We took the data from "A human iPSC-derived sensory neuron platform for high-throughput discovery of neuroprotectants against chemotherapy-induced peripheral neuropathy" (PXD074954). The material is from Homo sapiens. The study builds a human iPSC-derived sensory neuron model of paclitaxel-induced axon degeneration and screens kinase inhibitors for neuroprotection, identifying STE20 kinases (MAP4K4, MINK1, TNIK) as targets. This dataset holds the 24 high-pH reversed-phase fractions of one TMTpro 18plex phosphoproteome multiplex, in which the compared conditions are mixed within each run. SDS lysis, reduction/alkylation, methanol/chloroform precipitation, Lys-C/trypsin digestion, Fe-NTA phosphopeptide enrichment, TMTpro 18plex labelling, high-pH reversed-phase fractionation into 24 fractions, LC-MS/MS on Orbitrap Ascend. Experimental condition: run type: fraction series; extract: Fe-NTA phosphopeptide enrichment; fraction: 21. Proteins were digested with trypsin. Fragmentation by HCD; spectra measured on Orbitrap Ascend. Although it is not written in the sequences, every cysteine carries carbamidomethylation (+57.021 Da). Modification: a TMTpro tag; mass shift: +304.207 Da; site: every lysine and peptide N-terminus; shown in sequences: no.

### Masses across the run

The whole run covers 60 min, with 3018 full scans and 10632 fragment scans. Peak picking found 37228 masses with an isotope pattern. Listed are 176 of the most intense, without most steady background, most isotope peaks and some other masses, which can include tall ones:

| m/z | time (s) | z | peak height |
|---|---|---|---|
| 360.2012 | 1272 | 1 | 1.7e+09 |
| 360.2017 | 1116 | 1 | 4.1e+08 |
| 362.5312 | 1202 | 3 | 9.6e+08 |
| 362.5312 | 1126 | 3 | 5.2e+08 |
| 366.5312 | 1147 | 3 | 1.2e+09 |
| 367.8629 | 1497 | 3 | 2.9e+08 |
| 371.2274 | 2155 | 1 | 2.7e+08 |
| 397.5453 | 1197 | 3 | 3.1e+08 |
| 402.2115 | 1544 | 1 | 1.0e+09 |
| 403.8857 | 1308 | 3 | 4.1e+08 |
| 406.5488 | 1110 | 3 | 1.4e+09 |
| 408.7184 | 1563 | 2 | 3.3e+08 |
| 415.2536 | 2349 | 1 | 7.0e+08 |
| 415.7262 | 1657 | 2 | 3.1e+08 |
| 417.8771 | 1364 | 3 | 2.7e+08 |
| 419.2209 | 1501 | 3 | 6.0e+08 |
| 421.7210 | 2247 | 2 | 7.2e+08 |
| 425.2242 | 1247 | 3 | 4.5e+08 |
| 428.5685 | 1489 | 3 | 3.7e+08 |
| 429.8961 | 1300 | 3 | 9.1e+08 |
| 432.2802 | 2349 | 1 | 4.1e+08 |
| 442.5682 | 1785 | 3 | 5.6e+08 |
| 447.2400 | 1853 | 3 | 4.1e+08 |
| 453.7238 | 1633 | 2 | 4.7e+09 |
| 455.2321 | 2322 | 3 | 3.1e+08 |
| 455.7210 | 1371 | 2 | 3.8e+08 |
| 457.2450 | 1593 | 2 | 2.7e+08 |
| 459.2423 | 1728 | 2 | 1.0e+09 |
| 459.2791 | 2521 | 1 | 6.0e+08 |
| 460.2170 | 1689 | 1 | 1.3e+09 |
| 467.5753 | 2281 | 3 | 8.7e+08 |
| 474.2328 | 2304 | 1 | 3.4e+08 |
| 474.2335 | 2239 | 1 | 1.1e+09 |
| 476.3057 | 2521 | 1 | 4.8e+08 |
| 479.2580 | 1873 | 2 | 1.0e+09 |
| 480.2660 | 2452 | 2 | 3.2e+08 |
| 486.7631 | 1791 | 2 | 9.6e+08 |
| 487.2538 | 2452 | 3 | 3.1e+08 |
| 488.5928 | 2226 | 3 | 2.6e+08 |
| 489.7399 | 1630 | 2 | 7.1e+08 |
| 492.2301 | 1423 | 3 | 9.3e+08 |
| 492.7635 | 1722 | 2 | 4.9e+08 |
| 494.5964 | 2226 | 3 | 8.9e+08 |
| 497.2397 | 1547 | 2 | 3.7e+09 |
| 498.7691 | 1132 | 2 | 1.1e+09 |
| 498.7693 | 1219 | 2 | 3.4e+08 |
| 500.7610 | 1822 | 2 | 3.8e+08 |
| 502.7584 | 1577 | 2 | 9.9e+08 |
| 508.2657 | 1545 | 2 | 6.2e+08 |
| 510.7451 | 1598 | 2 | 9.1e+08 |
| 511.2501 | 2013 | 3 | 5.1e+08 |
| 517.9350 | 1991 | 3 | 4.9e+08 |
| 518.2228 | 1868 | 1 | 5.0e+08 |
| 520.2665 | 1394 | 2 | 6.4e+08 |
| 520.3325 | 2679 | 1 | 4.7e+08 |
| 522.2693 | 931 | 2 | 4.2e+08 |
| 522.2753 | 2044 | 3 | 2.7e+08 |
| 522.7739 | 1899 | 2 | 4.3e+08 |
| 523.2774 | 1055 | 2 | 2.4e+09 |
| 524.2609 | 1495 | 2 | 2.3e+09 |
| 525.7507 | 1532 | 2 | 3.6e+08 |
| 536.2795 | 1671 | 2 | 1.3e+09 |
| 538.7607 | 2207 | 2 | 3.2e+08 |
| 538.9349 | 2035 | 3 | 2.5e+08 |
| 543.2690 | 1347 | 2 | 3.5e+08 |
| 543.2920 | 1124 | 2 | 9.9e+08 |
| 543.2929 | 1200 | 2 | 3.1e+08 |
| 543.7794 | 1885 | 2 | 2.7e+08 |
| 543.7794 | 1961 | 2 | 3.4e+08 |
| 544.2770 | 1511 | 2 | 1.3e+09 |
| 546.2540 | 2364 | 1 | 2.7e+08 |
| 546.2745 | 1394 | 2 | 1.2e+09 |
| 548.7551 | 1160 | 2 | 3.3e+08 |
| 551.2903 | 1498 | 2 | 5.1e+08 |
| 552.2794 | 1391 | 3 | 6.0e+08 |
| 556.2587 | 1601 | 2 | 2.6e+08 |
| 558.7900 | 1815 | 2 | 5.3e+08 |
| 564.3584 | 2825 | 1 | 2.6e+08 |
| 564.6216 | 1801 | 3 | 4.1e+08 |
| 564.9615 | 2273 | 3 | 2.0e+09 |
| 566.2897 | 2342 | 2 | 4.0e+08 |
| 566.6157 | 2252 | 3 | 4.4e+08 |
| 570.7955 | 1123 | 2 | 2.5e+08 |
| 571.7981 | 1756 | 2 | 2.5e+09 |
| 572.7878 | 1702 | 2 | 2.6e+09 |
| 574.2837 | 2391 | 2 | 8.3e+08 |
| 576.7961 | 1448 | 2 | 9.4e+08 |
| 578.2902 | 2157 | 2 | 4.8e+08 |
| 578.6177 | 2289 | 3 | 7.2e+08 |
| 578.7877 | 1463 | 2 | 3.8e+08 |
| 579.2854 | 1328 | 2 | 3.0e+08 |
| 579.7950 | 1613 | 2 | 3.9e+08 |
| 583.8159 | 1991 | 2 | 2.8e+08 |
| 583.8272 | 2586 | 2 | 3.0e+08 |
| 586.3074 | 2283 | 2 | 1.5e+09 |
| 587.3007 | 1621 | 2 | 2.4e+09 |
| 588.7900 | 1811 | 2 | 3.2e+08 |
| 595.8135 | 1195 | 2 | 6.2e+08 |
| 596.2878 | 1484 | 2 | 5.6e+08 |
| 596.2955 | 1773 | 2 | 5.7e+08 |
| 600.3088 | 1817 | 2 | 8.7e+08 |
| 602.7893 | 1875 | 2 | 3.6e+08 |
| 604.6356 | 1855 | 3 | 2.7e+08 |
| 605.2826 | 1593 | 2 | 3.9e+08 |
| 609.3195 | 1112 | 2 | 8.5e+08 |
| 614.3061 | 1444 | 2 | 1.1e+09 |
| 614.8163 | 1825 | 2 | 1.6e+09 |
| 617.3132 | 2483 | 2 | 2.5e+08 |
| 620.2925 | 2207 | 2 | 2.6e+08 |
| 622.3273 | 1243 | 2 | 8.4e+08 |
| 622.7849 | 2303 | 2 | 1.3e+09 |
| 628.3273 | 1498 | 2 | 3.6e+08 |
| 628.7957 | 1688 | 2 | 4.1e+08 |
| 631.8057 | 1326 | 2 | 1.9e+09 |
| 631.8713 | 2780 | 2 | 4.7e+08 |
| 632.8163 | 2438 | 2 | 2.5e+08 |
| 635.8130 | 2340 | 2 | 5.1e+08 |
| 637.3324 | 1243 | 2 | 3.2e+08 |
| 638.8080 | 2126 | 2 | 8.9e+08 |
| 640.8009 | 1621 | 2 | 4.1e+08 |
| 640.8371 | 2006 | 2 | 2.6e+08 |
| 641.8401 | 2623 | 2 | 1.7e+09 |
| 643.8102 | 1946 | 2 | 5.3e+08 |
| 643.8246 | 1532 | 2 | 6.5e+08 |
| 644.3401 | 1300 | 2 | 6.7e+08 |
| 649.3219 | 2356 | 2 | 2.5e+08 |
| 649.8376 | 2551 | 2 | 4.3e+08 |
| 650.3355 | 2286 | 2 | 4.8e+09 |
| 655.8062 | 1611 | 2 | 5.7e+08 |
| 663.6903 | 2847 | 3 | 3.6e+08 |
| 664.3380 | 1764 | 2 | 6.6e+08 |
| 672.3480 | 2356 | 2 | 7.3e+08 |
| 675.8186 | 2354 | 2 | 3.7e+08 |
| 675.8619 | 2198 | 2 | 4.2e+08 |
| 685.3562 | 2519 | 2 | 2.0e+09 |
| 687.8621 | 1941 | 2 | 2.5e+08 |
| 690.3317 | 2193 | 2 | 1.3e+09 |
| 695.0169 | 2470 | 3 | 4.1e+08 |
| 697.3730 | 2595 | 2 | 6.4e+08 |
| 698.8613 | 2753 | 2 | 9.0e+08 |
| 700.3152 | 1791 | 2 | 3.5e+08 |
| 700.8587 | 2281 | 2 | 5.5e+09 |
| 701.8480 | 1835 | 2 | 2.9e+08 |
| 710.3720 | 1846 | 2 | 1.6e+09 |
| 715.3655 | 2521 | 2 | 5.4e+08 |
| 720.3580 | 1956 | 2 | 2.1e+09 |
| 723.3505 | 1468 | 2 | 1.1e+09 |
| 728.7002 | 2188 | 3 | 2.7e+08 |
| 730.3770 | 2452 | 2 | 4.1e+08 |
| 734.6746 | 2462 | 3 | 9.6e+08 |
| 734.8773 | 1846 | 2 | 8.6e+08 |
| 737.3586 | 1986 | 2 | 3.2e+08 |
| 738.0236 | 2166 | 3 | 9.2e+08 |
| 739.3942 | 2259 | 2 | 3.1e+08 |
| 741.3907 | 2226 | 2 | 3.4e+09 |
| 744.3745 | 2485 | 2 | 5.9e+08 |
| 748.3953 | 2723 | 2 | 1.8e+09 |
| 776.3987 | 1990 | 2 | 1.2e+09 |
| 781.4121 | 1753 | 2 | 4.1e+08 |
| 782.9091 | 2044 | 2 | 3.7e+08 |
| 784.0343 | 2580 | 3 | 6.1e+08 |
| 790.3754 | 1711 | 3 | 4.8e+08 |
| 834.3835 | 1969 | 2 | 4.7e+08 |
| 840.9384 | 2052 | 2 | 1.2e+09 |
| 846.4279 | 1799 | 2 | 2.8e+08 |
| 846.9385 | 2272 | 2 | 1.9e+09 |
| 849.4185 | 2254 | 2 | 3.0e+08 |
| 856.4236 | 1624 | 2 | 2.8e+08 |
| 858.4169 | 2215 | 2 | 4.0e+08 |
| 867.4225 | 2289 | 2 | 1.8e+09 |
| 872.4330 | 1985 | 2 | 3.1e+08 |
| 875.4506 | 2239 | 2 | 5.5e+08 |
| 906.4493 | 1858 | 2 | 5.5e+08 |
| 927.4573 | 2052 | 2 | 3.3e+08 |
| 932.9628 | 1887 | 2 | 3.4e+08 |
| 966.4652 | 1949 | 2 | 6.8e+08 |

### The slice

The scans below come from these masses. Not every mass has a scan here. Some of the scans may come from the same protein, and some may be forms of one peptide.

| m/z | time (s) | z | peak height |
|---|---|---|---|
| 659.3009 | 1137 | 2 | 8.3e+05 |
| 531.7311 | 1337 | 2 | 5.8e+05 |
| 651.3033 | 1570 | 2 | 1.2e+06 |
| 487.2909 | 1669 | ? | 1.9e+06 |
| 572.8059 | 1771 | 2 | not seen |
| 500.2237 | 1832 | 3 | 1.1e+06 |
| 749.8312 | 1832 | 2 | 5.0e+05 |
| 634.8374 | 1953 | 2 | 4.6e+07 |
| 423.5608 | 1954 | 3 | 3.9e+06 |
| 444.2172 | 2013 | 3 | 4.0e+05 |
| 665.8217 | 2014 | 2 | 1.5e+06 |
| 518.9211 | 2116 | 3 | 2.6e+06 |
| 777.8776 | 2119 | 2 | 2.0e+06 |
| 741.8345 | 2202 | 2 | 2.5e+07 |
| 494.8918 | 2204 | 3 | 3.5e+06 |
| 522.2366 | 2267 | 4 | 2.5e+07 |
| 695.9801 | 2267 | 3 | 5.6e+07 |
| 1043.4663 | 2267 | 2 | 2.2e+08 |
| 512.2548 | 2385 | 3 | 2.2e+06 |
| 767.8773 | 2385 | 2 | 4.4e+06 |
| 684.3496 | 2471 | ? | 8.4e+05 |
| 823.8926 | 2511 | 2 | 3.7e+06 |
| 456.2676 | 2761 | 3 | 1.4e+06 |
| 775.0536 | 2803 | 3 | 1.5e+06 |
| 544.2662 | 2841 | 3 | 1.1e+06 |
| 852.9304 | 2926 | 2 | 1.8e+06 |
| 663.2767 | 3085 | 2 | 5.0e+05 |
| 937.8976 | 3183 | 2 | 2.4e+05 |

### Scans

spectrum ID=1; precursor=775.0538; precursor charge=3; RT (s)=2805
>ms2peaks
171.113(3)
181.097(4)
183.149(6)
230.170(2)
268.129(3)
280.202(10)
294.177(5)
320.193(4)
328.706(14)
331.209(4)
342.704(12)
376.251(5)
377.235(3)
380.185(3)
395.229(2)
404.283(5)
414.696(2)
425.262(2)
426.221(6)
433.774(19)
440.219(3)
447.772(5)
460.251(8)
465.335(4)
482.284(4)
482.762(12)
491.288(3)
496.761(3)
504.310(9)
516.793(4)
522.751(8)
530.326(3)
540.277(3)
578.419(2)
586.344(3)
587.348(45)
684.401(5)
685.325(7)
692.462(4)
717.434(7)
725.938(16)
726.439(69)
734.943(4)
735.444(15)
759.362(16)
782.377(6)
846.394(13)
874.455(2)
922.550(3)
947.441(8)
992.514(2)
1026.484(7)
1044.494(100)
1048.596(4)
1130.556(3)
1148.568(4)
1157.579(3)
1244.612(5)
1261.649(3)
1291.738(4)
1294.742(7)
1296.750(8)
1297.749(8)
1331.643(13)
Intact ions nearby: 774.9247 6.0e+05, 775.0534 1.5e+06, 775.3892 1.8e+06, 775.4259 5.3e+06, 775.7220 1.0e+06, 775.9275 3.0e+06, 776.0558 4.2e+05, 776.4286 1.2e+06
Rank 1: AQT[Phospho]PPISSLPTSPSDEVGR
P(correct): 99%
From: Probable E3 ubiquitin-protein ligase HERC1 (HERC1, Q15751)
Fragment annotation:
1044.494,y10
587.348,b3-H3PO4
759.362,y7
846.394,y8
1331.643,y13
504.310,b2
947.441,y9
460.251,y4
522.751,y10++
685.325,b3
1026.484,y10-H2O
782.377,b4
684.401,b4-H3PO4
1244.612,y12
376.251,b1
331.209,y3
1148.568,b8-H2O
1261.649,b9-H2O
380.185,y7++
1157.579,y11
414.696,y8-H2O++
395.229,int. PPIS
992.514,b6

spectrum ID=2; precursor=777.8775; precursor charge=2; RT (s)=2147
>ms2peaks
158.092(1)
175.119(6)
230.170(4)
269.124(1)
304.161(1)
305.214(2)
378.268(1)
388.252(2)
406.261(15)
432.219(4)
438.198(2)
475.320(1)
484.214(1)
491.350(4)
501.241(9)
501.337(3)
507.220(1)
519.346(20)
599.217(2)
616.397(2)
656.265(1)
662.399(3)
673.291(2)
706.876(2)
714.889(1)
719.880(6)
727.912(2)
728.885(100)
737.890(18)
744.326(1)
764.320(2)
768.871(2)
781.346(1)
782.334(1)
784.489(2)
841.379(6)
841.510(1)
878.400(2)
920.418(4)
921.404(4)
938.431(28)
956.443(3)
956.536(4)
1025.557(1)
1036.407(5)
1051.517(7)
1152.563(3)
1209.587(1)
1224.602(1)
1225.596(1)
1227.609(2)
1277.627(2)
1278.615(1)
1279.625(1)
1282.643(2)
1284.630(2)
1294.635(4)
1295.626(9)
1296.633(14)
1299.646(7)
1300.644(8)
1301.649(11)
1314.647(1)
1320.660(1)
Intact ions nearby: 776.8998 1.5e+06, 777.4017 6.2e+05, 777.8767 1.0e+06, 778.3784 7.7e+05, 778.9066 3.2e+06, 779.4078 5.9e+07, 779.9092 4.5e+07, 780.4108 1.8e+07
Rank 1: TLPPAGDS[Phospho]QER
P(correct): 99%
From: Repulsive guidance molecule A (RGMA, Q96B86)
Fragment annotation:
728.885,precursor-H3PO4++
938.431,y9-H3PO4
519.346,b2
406.261,b1
501.241,y4-H3PO4
1051.517,y10-H3PO4
175.119,y1
841.379,y8-H3PO4
1036.407,y9
432.219,y3
956.536,b7
491.350,a2
501.337,b2-H2O
305.214,tag ion
673.291,y6-H3PO4
784.489,b5
616.397,b3
768.871,precursor-H2O++
438.198,int. PPAGD
599.217,y4
304.161,y2
378.268,a1
1025.557,b8-H3PO4
158.092,y1-NH3
744.326,y7-H3PO4
841.510,b6

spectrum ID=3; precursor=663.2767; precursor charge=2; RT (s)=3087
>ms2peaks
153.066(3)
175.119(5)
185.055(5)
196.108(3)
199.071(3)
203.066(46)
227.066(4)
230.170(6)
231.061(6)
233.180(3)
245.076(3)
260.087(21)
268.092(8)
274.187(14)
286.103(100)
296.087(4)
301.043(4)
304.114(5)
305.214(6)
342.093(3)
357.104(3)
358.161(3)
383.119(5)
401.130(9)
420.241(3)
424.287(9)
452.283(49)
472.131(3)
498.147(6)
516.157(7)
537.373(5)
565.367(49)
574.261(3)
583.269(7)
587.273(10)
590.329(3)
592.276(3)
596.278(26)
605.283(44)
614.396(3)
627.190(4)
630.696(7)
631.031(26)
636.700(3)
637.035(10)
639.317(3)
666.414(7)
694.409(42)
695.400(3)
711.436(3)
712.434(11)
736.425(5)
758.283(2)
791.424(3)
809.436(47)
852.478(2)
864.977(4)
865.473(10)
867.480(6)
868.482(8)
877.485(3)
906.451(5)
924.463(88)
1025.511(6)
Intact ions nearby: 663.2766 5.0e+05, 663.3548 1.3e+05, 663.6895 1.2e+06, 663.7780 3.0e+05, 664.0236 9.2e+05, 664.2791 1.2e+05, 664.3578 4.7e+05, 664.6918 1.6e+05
Rank 1: FLEDDTS[Phospho]D
P(correct): 99%
From: Isoform 2 of Ephrin type-B receptor 2 (EPHB2, P29323-2) (or a close relative)
Fragment annotation:
924.463,b5
452.283,b1
565.367,b2
809.436,b4
203.066,y2-H3PO4
694.409,b3
424.287,a1
666.414,a3
1025.511,b6
231.061,int. DD
305.214,tag ion
304.114,y3-H3PO4
906.451,b5-H2O
537.373,a2
301.043,y2
227.066,int. ED-H2O
791.424,b4-H2O
358.161,int. LED
245.076,int. ED

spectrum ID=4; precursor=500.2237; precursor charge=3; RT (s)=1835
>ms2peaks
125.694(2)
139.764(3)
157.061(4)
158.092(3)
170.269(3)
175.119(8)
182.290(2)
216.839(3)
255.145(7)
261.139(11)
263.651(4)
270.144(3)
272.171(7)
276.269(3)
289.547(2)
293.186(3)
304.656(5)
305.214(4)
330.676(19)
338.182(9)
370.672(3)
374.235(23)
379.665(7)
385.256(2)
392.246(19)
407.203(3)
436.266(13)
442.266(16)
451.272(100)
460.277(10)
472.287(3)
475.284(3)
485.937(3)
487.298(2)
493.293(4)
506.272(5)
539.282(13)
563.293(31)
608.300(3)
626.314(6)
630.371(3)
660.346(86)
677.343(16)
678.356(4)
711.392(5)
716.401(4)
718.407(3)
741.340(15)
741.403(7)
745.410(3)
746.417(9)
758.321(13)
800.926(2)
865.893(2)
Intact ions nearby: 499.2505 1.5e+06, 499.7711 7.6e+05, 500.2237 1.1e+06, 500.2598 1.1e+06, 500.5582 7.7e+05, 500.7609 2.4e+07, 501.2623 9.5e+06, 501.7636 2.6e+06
Rank 1: SM[Oxidation]SDPGVS[Phospho]YR
P(correct): 99%
From: Pyruvate dehydrogenase E1 component subunit alpha, somatic form, mitochondrial (PDHA1, P08559) (or a close relative)
Fragment annotation:
660.346,y6-H3PO4
563.293,y5-H3PO4
330.676,y6-H3PO4++
392.246,b1
677.343,b4-CH4SO
741.340,b4
539.282,b2
758.321,y6
338.182,y2
175.119,y1
379.665,y6++
626.314,b3
506.272,y4-H3PO4
305.214,tag ion
158.092,y1-NH3
608.300,b3-H2O
407.203,y3-H3PO4
475.284,b2-CH4SO

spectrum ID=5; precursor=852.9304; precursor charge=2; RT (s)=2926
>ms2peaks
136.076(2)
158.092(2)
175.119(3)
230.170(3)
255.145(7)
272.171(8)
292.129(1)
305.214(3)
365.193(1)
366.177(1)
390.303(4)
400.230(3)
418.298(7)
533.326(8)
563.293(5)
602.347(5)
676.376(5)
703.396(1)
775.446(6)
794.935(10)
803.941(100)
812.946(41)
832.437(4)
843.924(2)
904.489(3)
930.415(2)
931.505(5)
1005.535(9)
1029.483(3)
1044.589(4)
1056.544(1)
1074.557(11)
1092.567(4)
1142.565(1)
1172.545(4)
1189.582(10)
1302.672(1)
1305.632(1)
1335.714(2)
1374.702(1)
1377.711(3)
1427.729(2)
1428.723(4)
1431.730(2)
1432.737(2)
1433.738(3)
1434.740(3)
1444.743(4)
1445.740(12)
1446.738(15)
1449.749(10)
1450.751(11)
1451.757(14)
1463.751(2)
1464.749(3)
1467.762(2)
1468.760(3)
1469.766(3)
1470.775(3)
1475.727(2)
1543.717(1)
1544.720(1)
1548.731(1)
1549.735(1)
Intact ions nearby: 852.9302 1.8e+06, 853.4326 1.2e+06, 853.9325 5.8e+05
Rank 1: IDS[Phospho]TEVIYQPR
P(correct): 99%
From: Serine/threonine-protein kinase STK11 (STK11, Q15831)
Fragment annotation:
803.941,precursor-H3PO4++
1074.557,y9-H3PO4
1189.582,y10-H3PO4
1005.535,y8
272.171,y2
533.326,b2
418.298,b1
255.145,y2-NH3
775.446,y6
563.293,y4
676.376,y5
602.347,b3-H3PO4
931.505,b6-H3PO4
1044.589,b7-H3PO4
832.437,b5-H3PO4
1172.545,y9
390.303,a1
305.214,tag ion
400.230,y3
1029.483,b6
175.119,y1
904.489,y7
1335.714,b9-H3PO4
930.415,b5
136.076,Imm-Y
843.924,precursor-H2O++
158.092,y1-NH3
1142.565,b7
703.396,b4-H3PO4
1305.632,b8
292.129,int. YQ

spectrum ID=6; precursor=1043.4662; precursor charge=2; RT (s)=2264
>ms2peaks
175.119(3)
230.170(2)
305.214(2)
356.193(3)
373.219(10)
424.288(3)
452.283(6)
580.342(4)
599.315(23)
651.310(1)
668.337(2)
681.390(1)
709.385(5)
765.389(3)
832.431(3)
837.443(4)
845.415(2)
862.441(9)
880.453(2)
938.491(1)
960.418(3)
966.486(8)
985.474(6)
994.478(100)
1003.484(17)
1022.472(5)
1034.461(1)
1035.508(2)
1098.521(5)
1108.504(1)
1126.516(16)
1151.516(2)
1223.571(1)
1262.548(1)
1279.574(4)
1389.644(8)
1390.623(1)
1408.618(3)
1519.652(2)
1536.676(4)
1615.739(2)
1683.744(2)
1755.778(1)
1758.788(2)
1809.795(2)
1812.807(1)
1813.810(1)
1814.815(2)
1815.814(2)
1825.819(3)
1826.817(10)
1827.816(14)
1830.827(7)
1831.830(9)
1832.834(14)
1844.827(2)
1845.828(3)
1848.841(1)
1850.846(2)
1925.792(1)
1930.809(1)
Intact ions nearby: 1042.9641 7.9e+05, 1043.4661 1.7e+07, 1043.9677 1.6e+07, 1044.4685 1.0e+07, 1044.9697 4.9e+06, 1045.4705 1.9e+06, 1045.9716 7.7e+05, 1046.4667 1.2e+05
Rank 1: FQEQECPPS[Phospho]PEPTR
P(correct): 99%
From: Ras-related protein R-Ras2 (RRAS2, P62070)
Fragment annotation:
994.478,precursor-H3PO4++
599.315,y5
1126.516,b6
373.219,y3
862.441,y8-H3PO4
966.486,b5
1389.644,b9-H3PO4
452.283,b1
1022.472,y9-H3PO4
709.385,b3
1098.521,a6
837.443,b4
1536.676,y13-H3PO4
580.342,b2
1279.574,y11-H3PO4
356.193,y3-NH3
960.418,y8
1408.618,y12-H3PO4
175.119,y1
765.389,y7-H3PO4
424.288,a1
1151.516,y10-H3PO4
668.337,y6-H3PO4
305.214,tag ion
1615.739,b11-H3PO4
1034.461,precursor-H2O++
1223.571,b7
938.491,a5
681.390,a3
1108.504,b6-H2O

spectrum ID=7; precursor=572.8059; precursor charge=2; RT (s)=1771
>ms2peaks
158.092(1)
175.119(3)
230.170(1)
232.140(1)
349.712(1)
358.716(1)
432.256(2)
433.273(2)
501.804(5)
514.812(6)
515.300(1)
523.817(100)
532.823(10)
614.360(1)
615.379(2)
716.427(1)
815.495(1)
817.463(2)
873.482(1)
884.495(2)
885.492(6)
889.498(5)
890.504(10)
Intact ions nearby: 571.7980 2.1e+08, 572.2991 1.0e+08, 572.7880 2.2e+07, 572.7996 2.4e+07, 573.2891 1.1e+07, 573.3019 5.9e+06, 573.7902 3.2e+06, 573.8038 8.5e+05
Rank 1: QVT[Phospho]TVGR
P(correct): 98%
From: Large neutral amino acids transporter small subunit 4 (SLC43A2, Q8N370)
Fragment annotation:
523.817,precursor-H3PO4++
175.119,y1
432.256,y4
433.273,b1
615.379,b3-H3PO4
716.427,b4-H3PO4
815.495,b5-H3PO4
158.092,y1-NH3
614.360,y6-H3PO4
515.300,y5-H3PO4
232.140,y2

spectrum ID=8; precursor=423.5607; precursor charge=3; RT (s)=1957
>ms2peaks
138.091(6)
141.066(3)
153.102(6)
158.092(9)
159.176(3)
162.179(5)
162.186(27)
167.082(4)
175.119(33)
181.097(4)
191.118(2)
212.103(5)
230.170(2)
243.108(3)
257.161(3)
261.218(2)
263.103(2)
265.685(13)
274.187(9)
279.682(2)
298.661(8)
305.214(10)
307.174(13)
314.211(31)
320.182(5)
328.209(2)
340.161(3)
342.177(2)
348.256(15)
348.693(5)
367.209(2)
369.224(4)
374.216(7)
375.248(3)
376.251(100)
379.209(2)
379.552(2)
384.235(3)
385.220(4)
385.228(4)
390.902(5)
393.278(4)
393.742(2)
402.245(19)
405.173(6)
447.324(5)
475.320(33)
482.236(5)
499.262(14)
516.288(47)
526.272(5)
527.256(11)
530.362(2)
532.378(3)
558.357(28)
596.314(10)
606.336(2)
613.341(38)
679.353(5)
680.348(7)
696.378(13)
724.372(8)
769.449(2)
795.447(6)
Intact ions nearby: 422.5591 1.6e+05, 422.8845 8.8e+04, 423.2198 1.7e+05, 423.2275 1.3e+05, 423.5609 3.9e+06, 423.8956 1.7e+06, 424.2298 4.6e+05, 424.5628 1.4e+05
Rank 1: AVT[Phospho]PNQVR
P(correct): 99%
From: [F-actin]-monooxygenase MICAL1 (MICAL1, Q8TDZ2)
Fragment annotation:
376.251,b1
516.288,y4
613.341,y5
475.320,b2
175.119,y1
558.357,b3-H3PO4
402.245,y3
348.256,a1
499.262,y4-NH3
696.378,y6-H3PO4
307.174,y5++
596.314,y5-NH3
305.214,tag ion
274.187,y2
158.092,y1-NH3
298.661,y5-NH3++
795.447,y7-H3PO4
447.324,a2
390.902,precursor-H3PO4+++
212.103,int. PN
348.693,y6-H3PO4++
385.220,y3-NH3
257.161,y2-NH3
340.161,int. PNQ
384.235,y3-H2O
243.108,int. NQ
342.177,int. NQV
769.449,b5-H3PO4

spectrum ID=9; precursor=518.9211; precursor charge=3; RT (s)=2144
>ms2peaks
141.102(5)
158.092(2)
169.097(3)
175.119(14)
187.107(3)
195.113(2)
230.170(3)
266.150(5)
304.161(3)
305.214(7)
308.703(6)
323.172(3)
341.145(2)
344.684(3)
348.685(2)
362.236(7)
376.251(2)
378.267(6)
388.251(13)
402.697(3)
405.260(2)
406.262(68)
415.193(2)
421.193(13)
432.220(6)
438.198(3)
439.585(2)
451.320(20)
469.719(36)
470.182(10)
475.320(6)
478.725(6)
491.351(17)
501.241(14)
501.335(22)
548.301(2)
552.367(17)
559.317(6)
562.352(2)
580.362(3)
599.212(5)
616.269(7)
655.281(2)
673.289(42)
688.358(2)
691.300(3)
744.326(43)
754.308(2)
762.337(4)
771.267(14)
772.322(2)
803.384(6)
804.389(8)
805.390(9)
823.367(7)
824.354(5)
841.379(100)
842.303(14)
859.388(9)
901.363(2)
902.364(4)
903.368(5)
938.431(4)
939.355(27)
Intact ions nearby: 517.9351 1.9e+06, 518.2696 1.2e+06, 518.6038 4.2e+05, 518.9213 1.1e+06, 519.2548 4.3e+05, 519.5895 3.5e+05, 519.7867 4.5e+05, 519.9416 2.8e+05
The same neutral mass as scan 2, in a different charge state and at about the same time. The peaks in common include that scan's b1, y1, y2, y3 and y4.
Rank 1: TLPPAGDS[Phospho]QER
P(correct): 99%
From: Repulsive guidance molecule A (RGMA, Q96B86)
Fragment annotation:
841.379,y8-H3PO4
406.262,b1
744.326,y7-H3PO4
673.289,y6-H3PO4
469.719,y9-H3PO4++
939.355,y8
501.335,b2-H2O
491.351,a2
501.241,y4-H3PO4
175.119,y1
771.267,y6
842.303,y7
421.193,y8-H3PO4++
470.182,y8++
305.214,tag ion
616.269,y5-H3PO4
432.220,y3
378.267,a1
599.212,y4
141.102,int. PA-CO
266.150,int. PPA
938.431,y9-H3PO4
169.097,int. PA
438.198,int. PPAGD
304.161,y2
323.172,int. PPAG
158.092,y1-NH3
341.145,int. PAGD
195.113,int. PP
415.193,y3-NH3

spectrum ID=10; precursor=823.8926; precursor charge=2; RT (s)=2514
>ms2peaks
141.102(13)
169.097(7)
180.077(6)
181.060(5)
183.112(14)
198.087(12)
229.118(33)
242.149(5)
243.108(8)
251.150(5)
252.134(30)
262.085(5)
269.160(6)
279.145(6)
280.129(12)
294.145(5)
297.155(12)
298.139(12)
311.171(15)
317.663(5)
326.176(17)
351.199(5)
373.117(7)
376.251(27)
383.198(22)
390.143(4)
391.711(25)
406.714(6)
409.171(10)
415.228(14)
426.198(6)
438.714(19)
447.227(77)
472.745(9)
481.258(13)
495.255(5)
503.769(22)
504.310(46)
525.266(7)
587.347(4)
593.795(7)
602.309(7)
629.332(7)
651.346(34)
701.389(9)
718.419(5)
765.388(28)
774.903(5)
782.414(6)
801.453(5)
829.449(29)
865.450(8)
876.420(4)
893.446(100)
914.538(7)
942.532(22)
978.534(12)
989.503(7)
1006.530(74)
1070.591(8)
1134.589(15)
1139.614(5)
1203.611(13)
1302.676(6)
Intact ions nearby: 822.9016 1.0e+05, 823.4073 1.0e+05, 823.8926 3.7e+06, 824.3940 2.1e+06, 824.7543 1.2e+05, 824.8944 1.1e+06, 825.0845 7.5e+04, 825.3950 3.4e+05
Rank 1: AQM[Oxidation]NQIQS[Phospho]VEV
P(correct): 99%
From: Isoform 2 of Ephrin type-B receptor 2 (EPHB2, P29323-2)
Fragment annotation:
893.446,b5
1006.530,b6
504.310,b2
651.346,b3
229.118,y2-H2O
829.449,b5-CH4SO
765.388,b4
376.251,b1
942.532,b6-CH4SO
1134.589,b7
1203.611,b8-H3PO4
978.534,a6
701.389,b4-CH4SO
865.450,a5
1070.591,b7-CH4SO
989.503,b6-NH3
1302.676,b9-H3PO4
774.903,precursor-H3PO4++
587.347,b3-CH4SO
390.143,int. QM[Oxidation]N
876.420,b5-NH3

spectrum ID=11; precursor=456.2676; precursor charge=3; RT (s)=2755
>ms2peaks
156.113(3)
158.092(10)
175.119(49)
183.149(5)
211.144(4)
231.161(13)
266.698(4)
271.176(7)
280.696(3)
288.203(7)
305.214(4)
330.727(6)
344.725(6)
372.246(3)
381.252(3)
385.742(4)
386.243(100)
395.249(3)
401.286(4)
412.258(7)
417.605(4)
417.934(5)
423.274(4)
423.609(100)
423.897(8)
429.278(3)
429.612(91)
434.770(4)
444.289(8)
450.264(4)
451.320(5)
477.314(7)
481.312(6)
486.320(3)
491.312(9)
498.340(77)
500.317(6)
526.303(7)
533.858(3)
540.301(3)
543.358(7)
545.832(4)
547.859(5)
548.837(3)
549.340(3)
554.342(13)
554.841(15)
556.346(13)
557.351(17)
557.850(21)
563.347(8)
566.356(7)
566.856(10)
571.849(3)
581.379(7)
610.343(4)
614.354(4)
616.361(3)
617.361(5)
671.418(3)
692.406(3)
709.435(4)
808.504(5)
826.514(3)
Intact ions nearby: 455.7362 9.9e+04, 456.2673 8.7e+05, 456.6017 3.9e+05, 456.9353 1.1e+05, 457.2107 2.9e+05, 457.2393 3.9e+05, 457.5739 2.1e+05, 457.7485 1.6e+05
Rank 1: RVQT[Phospho]PLLR
P(correct): 99%
From: Septin-9 (SEPTIN9, Q9UHD8)
Fragment annotation:
423.609,precursor-H3PO4+++
386.243,b4-H3PO4++
498.340,y4
175.119,y1
231.161,b1++
158.092,y1-NH3
491.312,b6-H3PO4++
271.176,y2-NH3
288.203,y2
581.379,y5-H3PO4
543.358,b2-NH3
481.312,y4-NH3
344.725,b3++
183.149,int. PL-CO
547.859,b7-H3PO4++
808.504,y7-H3PO4
709.435,y6-H3PO4
211.144,int. PL
305.214,tag ion
401.286,y3
450.264,precursor-H2O+++
434.770,b5-H3PO4++
540.301,b6++
280.696,b2++
671.418,b3-NH3

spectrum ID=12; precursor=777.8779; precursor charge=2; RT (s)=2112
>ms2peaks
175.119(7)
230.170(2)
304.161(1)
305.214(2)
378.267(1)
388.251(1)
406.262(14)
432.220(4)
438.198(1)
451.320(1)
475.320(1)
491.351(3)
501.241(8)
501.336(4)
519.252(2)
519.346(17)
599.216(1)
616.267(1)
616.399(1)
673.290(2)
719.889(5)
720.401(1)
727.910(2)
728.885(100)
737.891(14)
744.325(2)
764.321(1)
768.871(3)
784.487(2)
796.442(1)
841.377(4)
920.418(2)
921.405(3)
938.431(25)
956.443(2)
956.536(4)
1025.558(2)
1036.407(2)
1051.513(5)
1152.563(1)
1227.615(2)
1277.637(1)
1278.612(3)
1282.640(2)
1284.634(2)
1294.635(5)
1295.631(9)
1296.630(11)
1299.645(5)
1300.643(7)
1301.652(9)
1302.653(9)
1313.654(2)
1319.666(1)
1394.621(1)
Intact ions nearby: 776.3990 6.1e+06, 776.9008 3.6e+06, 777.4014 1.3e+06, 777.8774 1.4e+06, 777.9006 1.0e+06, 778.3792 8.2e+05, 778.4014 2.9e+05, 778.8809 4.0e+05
Same neutral mass as scan 9, in a different charge state. Shared peaks include that scan's b1, y1, y2, y3 and y4.
Rank 1: TLPPAGDS[Phospho]QER
P(correct): 99%
From: Repulsive guidance molecule A (RGMA, Q96B86)
Fragment annotation:
728.885,precursor-H3PO4++
938.431,y9-H3PO4
519.346,b2
406.262,b1
501.241,y4-H3PO4
175.119,y1
1051.513,y10-H3PO4
841.377,y8-H3PO4
501.336,b2-H2O
432.220,y3
956.536,b7
491.351,a2
768.871,precursor-H2O++
305.214,tag ion
1036.407,y9
673.290,y6-H3PO4
744.325,y7-H3PO4
784.487,b5
1025.558,b8-H3PO4
378.267,a1
438.198,int. PPAGD
304.161,y2
599.216,y4
616.267,y5-H3PO4
616.399,b3

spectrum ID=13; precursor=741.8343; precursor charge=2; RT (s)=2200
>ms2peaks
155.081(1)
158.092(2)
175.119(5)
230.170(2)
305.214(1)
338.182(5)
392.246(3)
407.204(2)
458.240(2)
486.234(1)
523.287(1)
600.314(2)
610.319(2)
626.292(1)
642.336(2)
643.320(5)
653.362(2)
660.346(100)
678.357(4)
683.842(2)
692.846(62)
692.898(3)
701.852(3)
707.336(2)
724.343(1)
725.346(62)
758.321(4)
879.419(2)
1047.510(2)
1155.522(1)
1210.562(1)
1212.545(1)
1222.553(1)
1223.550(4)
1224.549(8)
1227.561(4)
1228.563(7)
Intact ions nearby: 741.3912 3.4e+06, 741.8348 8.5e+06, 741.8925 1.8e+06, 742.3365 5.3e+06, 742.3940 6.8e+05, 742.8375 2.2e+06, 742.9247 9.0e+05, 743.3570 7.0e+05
Against scan 4, the neutral mass is about 16.00 Da lighter. Recurring here: that scan's b1, y1, y2 and y6. Moved by the same mass: that scan's b2 to 523.287, b3 to 610.319, b4 to 725.346.
Rank 1: SMSDPGVS[Phospho]YR
P(correct): 99%
From: Pyruvate dehydrogenase E1 component subunit alpha, somatic form, mitochondrial (PDHA1, P08559) (or a close relative)
Fragment annotation:
660.346,y6-H3PO4
692.846,precursor-H3PO4++
725.346,b4
175.119,y1
338.182,y2
758.321,y6
392.246,b1
707.336,b4-H2O
1047.510,b8-H3PO4
879.419,b6
610.319,b3
158.092,y1-NH3
407.204,y3-H3PO4
523.287,b2
305.214,tag ion
1210.562,b9-H3PO4
155.081,int. PG

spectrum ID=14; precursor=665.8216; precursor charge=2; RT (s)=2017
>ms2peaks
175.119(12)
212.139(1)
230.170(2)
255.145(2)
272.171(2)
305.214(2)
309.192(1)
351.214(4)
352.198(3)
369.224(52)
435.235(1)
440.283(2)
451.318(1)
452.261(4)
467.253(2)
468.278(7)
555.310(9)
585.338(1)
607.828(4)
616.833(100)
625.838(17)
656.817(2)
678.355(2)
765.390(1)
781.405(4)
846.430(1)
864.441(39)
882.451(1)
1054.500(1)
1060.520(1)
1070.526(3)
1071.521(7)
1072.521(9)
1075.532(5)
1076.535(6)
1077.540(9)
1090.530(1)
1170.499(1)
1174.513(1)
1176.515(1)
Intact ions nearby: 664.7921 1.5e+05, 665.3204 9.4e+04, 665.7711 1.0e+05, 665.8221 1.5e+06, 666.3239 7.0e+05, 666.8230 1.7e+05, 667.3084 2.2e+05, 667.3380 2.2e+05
Rank 1: YSPET[Phospho]PPR
P(correct): 99%
From: RANBP2-like and GRIP domain-containing protein 5/6 (RGPD5, Q99666) (or a close relative)
Fragment annotation:
616.833,precursor-H3PO4++
369.224,y3
864.441,b5-H3PO4
175.119,y1
555.310,b2
468.278,b1
781.405,b4
351.214,y3-H2O
452.261,y4-H3PO4
352.198,y3-NH3
272.171,y2
255.145,y2-NH3
678.355,y6-H3PO4
656.817,precursor-H2O++
440.283,a1
305.214,tag ion
765.390,y7-H3PO4

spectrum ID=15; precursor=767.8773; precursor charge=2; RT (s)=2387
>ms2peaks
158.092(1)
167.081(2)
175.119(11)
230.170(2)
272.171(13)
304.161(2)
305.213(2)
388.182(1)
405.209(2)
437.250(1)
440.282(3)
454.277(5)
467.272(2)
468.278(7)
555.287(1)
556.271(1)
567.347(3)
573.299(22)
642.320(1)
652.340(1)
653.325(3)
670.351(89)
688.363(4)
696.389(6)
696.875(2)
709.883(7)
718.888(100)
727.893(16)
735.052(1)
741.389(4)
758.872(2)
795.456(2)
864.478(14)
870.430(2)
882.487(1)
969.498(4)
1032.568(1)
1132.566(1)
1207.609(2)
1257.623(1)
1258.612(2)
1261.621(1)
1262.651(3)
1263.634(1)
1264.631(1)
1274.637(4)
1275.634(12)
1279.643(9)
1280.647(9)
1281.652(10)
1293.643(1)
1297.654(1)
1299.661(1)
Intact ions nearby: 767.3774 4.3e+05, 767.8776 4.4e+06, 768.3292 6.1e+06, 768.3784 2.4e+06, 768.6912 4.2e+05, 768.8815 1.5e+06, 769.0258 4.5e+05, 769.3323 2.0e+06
Rank 1: YVEVS[Phospho]PATER
P(correct): 99%
From: RNA-binding protein 12 (RBM12, Q9NTZ6)
Fragment annotation:
718.888,precursor-H3PO4++
573.299,y5
864.478,b5-H3PO4
175.119,y1
468.278,b1
696.389,b3
741.389,y7-H3PO4
969.498,y9-H3PO4
567.347,b2
440.282,a1
1262.651,b9-H3PO4
870.430,y8-H3PO4
758.872,precursor-H2O++
795.456,b4
304.161,y2
405.209,y3
305.213,tag ion
556.271,y5-NH3
642.320,y6-H3PO4
1032.568,b7-H3PO4
555.287,y5-H2O
158.092,y1-NH3
388.182,y3-NH3

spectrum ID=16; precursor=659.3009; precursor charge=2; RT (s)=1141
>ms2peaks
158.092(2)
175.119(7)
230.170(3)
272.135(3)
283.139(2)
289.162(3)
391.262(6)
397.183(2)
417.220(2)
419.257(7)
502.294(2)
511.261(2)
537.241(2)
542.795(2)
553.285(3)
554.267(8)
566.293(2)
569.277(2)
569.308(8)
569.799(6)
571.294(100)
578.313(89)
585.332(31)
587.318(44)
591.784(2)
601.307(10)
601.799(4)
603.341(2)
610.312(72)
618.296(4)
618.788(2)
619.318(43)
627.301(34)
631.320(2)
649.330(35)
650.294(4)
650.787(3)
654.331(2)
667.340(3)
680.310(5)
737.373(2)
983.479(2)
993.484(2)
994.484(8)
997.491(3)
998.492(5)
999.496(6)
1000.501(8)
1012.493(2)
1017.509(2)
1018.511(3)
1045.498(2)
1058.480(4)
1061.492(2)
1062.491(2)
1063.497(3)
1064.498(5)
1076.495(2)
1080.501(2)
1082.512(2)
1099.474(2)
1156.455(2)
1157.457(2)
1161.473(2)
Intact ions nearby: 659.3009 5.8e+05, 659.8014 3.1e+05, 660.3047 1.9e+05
Rank 1: NM[Oxidation]T[Phospho]PGQNR
P(correct): 99%
From: Nuclear pore complex protein Nup153 (NUP153, P49790)
Fragment annotation:
571.294,y5
610.312,precursor-H3PO4++
649.330,b3-H3PO4
627.301,precursor-CH4SO++
554.267,y5-NH3
175.119,y1
419.257,b1
391.262,a1
650.294,precursor-H2O++
289.162,y2
650.787,precursor-NH3++
272.135,y2-NH3
283.139,int. PGQ
654.331,y6-H3PO4
502.294,b2-CH4SO
158.092,y1-NH3
566.293,b2
1045.498,b7-H3PO4
417.220,y3
397.183,int. PGQN

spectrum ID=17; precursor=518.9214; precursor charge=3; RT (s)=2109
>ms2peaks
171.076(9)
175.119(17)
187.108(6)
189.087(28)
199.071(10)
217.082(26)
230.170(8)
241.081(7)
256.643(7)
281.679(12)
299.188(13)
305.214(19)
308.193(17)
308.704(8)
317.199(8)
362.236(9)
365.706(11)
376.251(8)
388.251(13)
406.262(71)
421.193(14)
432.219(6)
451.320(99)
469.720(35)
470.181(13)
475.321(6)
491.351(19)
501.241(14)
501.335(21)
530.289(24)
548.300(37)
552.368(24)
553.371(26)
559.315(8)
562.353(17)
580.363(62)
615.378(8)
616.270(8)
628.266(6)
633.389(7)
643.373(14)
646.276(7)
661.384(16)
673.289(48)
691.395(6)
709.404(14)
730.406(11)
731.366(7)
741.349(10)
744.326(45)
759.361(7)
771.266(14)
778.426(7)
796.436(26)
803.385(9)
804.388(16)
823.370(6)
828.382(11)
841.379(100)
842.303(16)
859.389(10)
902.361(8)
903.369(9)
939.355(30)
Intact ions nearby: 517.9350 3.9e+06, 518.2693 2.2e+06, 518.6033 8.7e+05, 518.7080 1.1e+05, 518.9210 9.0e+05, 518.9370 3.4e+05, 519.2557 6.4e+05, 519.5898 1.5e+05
Same precursor as scan 9. Shared peaks include scan 9's b1, y1, y3, y6, y7, y8 and y8++.
Rank 1: TLPPAGDS[Phospho]QER
P(correct): 99%
From: Repulsive guidance molecule A (RGMA, Q96B86)
Fragment annotation:
841.379,y8-H3PO4
406.262,b1
673.289,y6-H3PO4
744.326,y7-H3PO4
469.720,y9-H3PO4++
939.355,y8
501.335,b2-H2O
305.214,tag ion
491.351,a2
175.119,y1
842.303,y7
501.241,y4-H3PO4
421.193,y8-H3PO4++
771.266,y6
470.181,y8++
616.270,y5-H3PO4
432.219,y3

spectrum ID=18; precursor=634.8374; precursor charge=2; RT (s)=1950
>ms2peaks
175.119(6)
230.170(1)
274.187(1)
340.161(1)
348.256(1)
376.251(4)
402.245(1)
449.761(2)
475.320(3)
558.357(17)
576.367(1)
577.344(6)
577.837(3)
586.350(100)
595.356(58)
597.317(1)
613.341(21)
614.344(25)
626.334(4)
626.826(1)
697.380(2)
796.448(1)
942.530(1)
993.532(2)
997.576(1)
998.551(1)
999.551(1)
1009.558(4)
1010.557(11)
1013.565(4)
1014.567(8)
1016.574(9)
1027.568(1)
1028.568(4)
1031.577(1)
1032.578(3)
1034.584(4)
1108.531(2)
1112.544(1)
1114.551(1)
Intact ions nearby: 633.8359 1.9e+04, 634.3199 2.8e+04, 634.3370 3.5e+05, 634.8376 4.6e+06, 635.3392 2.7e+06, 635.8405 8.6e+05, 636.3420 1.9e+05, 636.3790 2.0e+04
The same neutral mass as scan 8, at another charge and at about the same time. The peaks in common include scan 8's b1, b2, y1, y2, y3 and y5.
Rank 1: AVT[Phospho]PNQVR
P(correct): 99%
From: [F-actin]-monooxygenase MICAL1 (MICAL1, Q8TDZ2)
Fragment annotation:
613.341,y5
558.357,b3-H3PO4
175.119,y1
376.251,b1
475.320,b2
274.187,y2
402.245,y3
348.256,a1

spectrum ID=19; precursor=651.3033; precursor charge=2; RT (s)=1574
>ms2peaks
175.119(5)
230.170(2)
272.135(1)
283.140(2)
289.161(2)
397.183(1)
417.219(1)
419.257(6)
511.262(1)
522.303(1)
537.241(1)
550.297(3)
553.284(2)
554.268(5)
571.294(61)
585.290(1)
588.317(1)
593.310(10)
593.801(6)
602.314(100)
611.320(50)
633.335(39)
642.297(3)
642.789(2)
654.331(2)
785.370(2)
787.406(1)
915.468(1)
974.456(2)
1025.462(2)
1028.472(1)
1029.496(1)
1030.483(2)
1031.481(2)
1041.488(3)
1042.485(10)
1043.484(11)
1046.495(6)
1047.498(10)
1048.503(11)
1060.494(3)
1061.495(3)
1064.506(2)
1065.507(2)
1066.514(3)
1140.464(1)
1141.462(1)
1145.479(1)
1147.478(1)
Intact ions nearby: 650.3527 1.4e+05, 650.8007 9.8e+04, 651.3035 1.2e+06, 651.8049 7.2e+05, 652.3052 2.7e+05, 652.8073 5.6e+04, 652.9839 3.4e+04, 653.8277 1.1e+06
Relative to scan 16, the neutral mass is about 16.00 Da lighter. Shared peaks include scan 16's b1, y1, y2, y3 and y5. Moved by the same mass: scan 16's b2 to 550.297.
Rank 1: NMT[Phospho]PGQNR
P(correct): 99%
From: Nuclear pore complex protein Nup153 (NUP153, P49790)
Fragment annotation:
602.314,precursor-H3PO4++
571.294,y5
633.335,b3-H3PO4
419.257,b1
554.268,y5-NH3
175.119,y1
550.297,b2
642.297,precursor-H2O++
642.789,precursor-NH3++
654.331,y6-H3PO4
785.370,y7-H3PO4
289.161,y2
283.140,int. PGQ
272.135,y2-NH3
522.303,a2
397.183,int. PGQN
417.219,y3
787.406,b5-H3PO4
915.468,b6-H3PO4

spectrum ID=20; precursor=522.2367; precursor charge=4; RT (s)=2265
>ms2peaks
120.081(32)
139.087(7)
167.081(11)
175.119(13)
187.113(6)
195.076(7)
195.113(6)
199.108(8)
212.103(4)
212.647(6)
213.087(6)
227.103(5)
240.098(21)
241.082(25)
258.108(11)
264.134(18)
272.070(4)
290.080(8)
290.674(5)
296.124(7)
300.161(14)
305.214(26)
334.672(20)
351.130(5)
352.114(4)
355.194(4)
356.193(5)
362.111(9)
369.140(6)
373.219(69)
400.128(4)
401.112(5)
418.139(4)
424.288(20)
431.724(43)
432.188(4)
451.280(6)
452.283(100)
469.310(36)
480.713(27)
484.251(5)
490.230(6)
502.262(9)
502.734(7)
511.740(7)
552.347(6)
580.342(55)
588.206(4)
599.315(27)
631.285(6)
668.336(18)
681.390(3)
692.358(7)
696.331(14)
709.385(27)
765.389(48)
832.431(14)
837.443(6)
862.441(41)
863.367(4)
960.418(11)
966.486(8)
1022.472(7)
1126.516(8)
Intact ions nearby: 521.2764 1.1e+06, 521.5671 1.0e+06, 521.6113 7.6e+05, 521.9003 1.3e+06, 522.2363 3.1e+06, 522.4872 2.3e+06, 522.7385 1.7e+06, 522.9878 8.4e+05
The same neutral mass as scan 6, at another charge and at about the same time. Shared peaks include scan 6's b3, b4, b5, b6, y1, y3, y5 and y8.
Rank 1: FQEQECPPS[Phospho]PEPTR
P(correct): 99%
From: Ras-related protein R-Ras2 (RRAS2, P62070)
Fragment annotation:
452.283,b1
373.219,y3
580.342,b2
765.389,y7-H3PO4
431.724,y8-H3PO4++
862.441,y8-H3PO4
120.081,Imm-F
599.315,y5
709.385,b3
480.713,y8++
305.214,tag ion
240.098,int. QE-H2O
334.672,y6-H3PO4++
424.288,a1
668.336,y6-H3PO4
300.161,y5++
175.119,y1
258.108,int. QE
960.418,y8
502.262,y4
362.111,int. PPS[Phospho]
199.108,int. PT
1126.516,b6
966.486,b5
290.080,int. EC
692.358,b3-NH3
1022.472,y9-H3PO4
511.740,y9-H3PO4++
187.113,y3++
195.113,int. PP
837.443,b4
552.347,a2
227.103,int. PE
484.251,y4-H2O
356.193,y3-NH3
418.139,int. QEC
863.367,y7
588.206,int. PPS[Phospho]PE
272.070,int. EC-H2O
400.128,int. QEC-H2O
432.188,y7++
681.390,a3

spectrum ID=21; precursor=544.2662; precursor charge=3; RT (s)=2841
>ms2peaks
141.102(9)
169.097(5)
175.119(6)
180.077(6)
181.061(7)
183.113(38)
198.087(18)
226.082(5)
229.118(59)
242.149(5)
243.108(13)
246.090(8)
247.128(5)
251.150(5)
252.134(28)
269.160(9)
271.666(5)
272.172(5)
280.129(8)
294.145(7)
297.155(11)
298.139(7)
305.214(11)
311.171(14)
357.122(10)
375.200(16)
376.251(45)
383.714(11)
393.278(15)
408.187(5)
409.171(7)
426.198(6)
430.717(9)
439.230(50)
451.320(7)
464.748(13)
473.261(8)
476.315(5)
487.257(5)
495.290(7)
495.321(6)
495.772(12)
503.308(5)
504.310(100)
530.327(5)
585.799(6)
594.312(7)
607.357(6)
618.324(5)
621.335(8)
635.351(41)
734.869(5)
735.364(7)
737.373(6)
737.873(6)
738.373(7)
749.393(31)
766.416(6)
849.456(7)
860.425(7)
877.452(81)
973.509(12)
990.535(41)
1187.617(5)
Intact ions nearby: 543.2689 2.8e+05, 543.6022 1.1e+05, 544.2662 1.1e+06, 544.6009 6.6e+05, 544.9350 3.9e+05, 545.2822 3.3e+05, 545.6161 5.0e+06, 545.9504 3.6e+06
Relative to scan 10, this peptide measures about 15.99 Da lighter. Shared peaks include that scan's b1 and b2. Shifted by that mass: scan 10's b3 to 635.351, b4 to 749.393, b5 to 877.452, b6 to 990.535.
Rank 1: AQMNQIQS[Phospho]VEV
P(correct): 99%
From: Isoform 2 of Ephrin type-B receptor 2 (EPHB2, P29323-2)
Fragment annotation:
504.310,b2
877.452,b5
229.118,y2-H2O
376.251,b1
635.351,b3
990.535,b6
749.393,b4
243.108,int. NQ
973.509,b6-NH3
305.214,tag ion
246.090,int. MN
860.425,b5-NH3
849.456,a5
607.357,a3
247.128,y2
242.149,int. QI
618.324,b3-NH3
1187.617,b8-H3PO4
476.315,a2

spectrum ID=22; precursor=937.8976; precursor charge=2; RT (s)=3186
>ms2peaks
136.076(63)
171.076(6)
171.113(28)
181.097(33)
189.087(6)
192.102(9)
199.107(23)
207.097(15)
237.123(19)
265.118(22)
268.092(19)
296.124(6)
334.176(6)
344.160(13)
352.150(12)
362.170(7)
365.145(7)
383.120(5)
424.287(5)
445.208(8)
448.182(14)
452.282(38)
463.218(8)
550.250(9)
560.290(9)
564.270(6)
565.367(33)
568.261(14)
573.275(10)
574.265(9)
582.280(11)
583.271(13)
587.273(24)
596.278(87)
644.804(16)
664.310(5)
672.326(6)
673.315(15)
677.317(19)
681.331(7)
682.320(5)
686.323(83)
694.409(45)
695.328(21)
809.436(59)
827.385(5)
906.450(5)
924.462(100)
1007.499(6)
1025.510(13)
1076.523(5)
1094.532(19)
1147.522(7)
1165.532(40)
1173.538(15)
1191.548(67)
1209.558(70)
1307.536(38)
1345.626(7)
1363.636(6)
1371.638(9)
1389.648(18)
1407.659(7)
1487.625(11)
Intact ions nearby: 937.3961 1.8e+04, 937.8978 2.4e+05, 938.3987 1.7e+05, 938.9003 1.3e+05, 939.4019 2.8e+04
Compared with scan 3, the neutral mass is about 549.24 Da heavier. The peaks in common include that scan's b1, b2, b3, b4, b5 and b6.
Rank 1: FLEDDTS[Phospho]DPTYTS
P(correct): 98%
From: Isoform 2 of Ephrin type-B receptor 2 (EPHB2, P29323-2) (or a close relative)
Fragment annotation:
924.462,b5
1209.558,b8-H3PO4
136.076,Imm-Y
809.436,b4
694.409,b3
1307.536,b8
452.282,b1
565.367,b2
181.097,int. PT-H2O
171.113,int. PT-CO
199.107,int. PT
265.118,int. TY
1094.532,b7-H3PO4
237.123,int. TY-CO
207.097,y2
568.261,y5
1025.510,b6
344.160,int. PTY-H2O
352.150,y3-H2O
1487.625,b10-H2O
550.250,y5-H2O
463.218,int. PTYT
362.170,int. PTY
1407.659,b10-H3PO4
1007.499,b6-H2O
189.087,y2-H2O
424.287,a1
906.450,b5-H2O

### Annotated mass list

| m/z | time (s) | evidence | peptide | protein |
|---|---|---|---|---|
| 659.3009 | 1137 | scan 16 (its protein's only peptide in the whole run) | NM[Oxidation]T[Phospho]PGQNR | NUP153 (rests on one peptide) |
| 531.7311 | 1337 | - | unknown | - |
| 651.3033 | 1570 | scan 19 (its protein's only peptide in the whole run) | NMT[Phospho]PGQNR | NUP153 (rests on one peptide) |
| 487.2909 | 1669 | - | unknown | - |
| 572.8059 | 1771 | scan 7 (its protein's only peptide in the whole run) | QVT[Phospho]TVGR | SLC43A2 (rests on one peptide) |
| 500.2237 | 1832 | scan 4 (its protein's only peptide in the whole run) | SM[Oxidation]SDPGVS[Phospho]YR | PDHA1 (or a close relative) (rests on one peptide) |
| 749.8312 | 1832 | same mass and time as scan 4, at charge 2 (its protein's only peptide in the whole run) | SM[Oxidation]SDPGVS[Phospho]YR | PDHA1 (or a close relative) (rests on one peptide) |
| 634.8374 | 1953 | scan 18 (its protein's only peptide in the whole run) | AVT[Phospho]PNQVR | MICAL1 (rests on one peptide) |
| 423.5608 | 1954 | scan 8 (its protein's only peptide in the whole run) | AVT[Phospho]PNQVR | MICAL1 (rests on one peptide) |
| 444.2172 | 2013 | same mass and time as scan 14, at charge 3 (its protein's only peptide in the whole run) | YSPET[Phospho]PPR | RGPD5 (or a close relative) (rests on one peptide) |
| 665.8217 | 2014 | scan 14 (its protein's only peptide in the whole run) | YSPET[Phospho]PPR | RGPD5 (or a close relative) (rests on one peptide) |
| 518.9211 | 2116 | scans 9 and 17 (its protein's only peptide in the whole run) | TLPPAGDS[Phospho]QER | RGMA (rests on one peptide) |
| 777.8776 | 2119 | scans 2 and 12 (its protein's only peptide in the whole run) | TLPPAGDS[Phospho]QER | RGMA (rests on one peptide) |
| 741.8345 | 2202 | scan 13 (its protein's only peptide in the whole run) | SMSDPGVS[Phospho]YR | PDHA1 (or a close relative) (rests on one peptide) |
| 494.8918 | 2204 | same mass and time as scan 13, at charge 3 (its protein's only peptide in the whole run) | SMSDPGVS[Phospho]YR | PDHA1 (or a close relative) (rests on one peptide) |
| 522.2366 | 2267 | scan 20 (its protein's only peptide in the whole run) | FQEQECPPS[Phospho]PEPTR | RRAS2 (rests on one peptide) |
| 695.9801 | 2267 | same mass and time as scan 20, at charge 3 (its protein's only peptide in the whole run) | FQEQECPPS[Phospho]PEPTR | RRAS2 (rests on one peptide) |
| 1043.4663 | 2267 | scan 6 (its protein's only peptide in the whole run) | FQEQECPPS[Phospho]PEPTR | RRAS2 (rests on one peptide) |
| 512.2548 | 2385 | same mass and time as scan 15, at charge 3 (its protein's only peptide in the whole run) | YVEVS[Phospho]PATER | RBM12 (rests on one peptide) |
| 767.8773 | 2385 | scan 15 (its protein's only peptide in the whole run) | YVEVS[Phospho]PATER | RBM12 (rests on one peptide) |
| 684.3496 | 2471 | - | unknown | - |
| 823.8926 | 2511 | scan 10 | AQM[Oxidation]NQIQS[Phospho]VEV | EPHB2 |
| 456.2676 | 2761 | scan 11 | RVQT[Phospho]PLLR | SEPTIN9 |
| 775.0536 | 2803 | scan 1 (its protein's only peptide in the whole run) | AQT[Phospho]PPISSLPTSPSDEVGR | HERC1 (rests on one peptide) |
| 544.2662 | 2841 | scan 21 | AQMNQIQS[Phospho]VEV | EPHB2 |
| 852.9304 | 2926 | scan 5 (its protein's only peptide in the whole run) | IDS[Phospho]TEVIYQPR | STK11 (rests on one peptide) |
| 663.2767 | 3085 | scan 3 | FLEDDTS[Phospho]D | EPHB2 (or a close relative) |
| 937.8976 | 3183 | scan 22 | FLEDDTS[Phospho]DPTYTS | EPHB2 (or a close relative) |

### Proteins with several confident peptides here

- Scans 3, 10, 21 and 22: 3 peptides of Isoform 2 of Ephrin type-B receptor 2 (EPHB2, P29323-2). These scans cover residues 770-782 and 976-986 of its 986 residues. 2 of the peptides could also come from a close relative.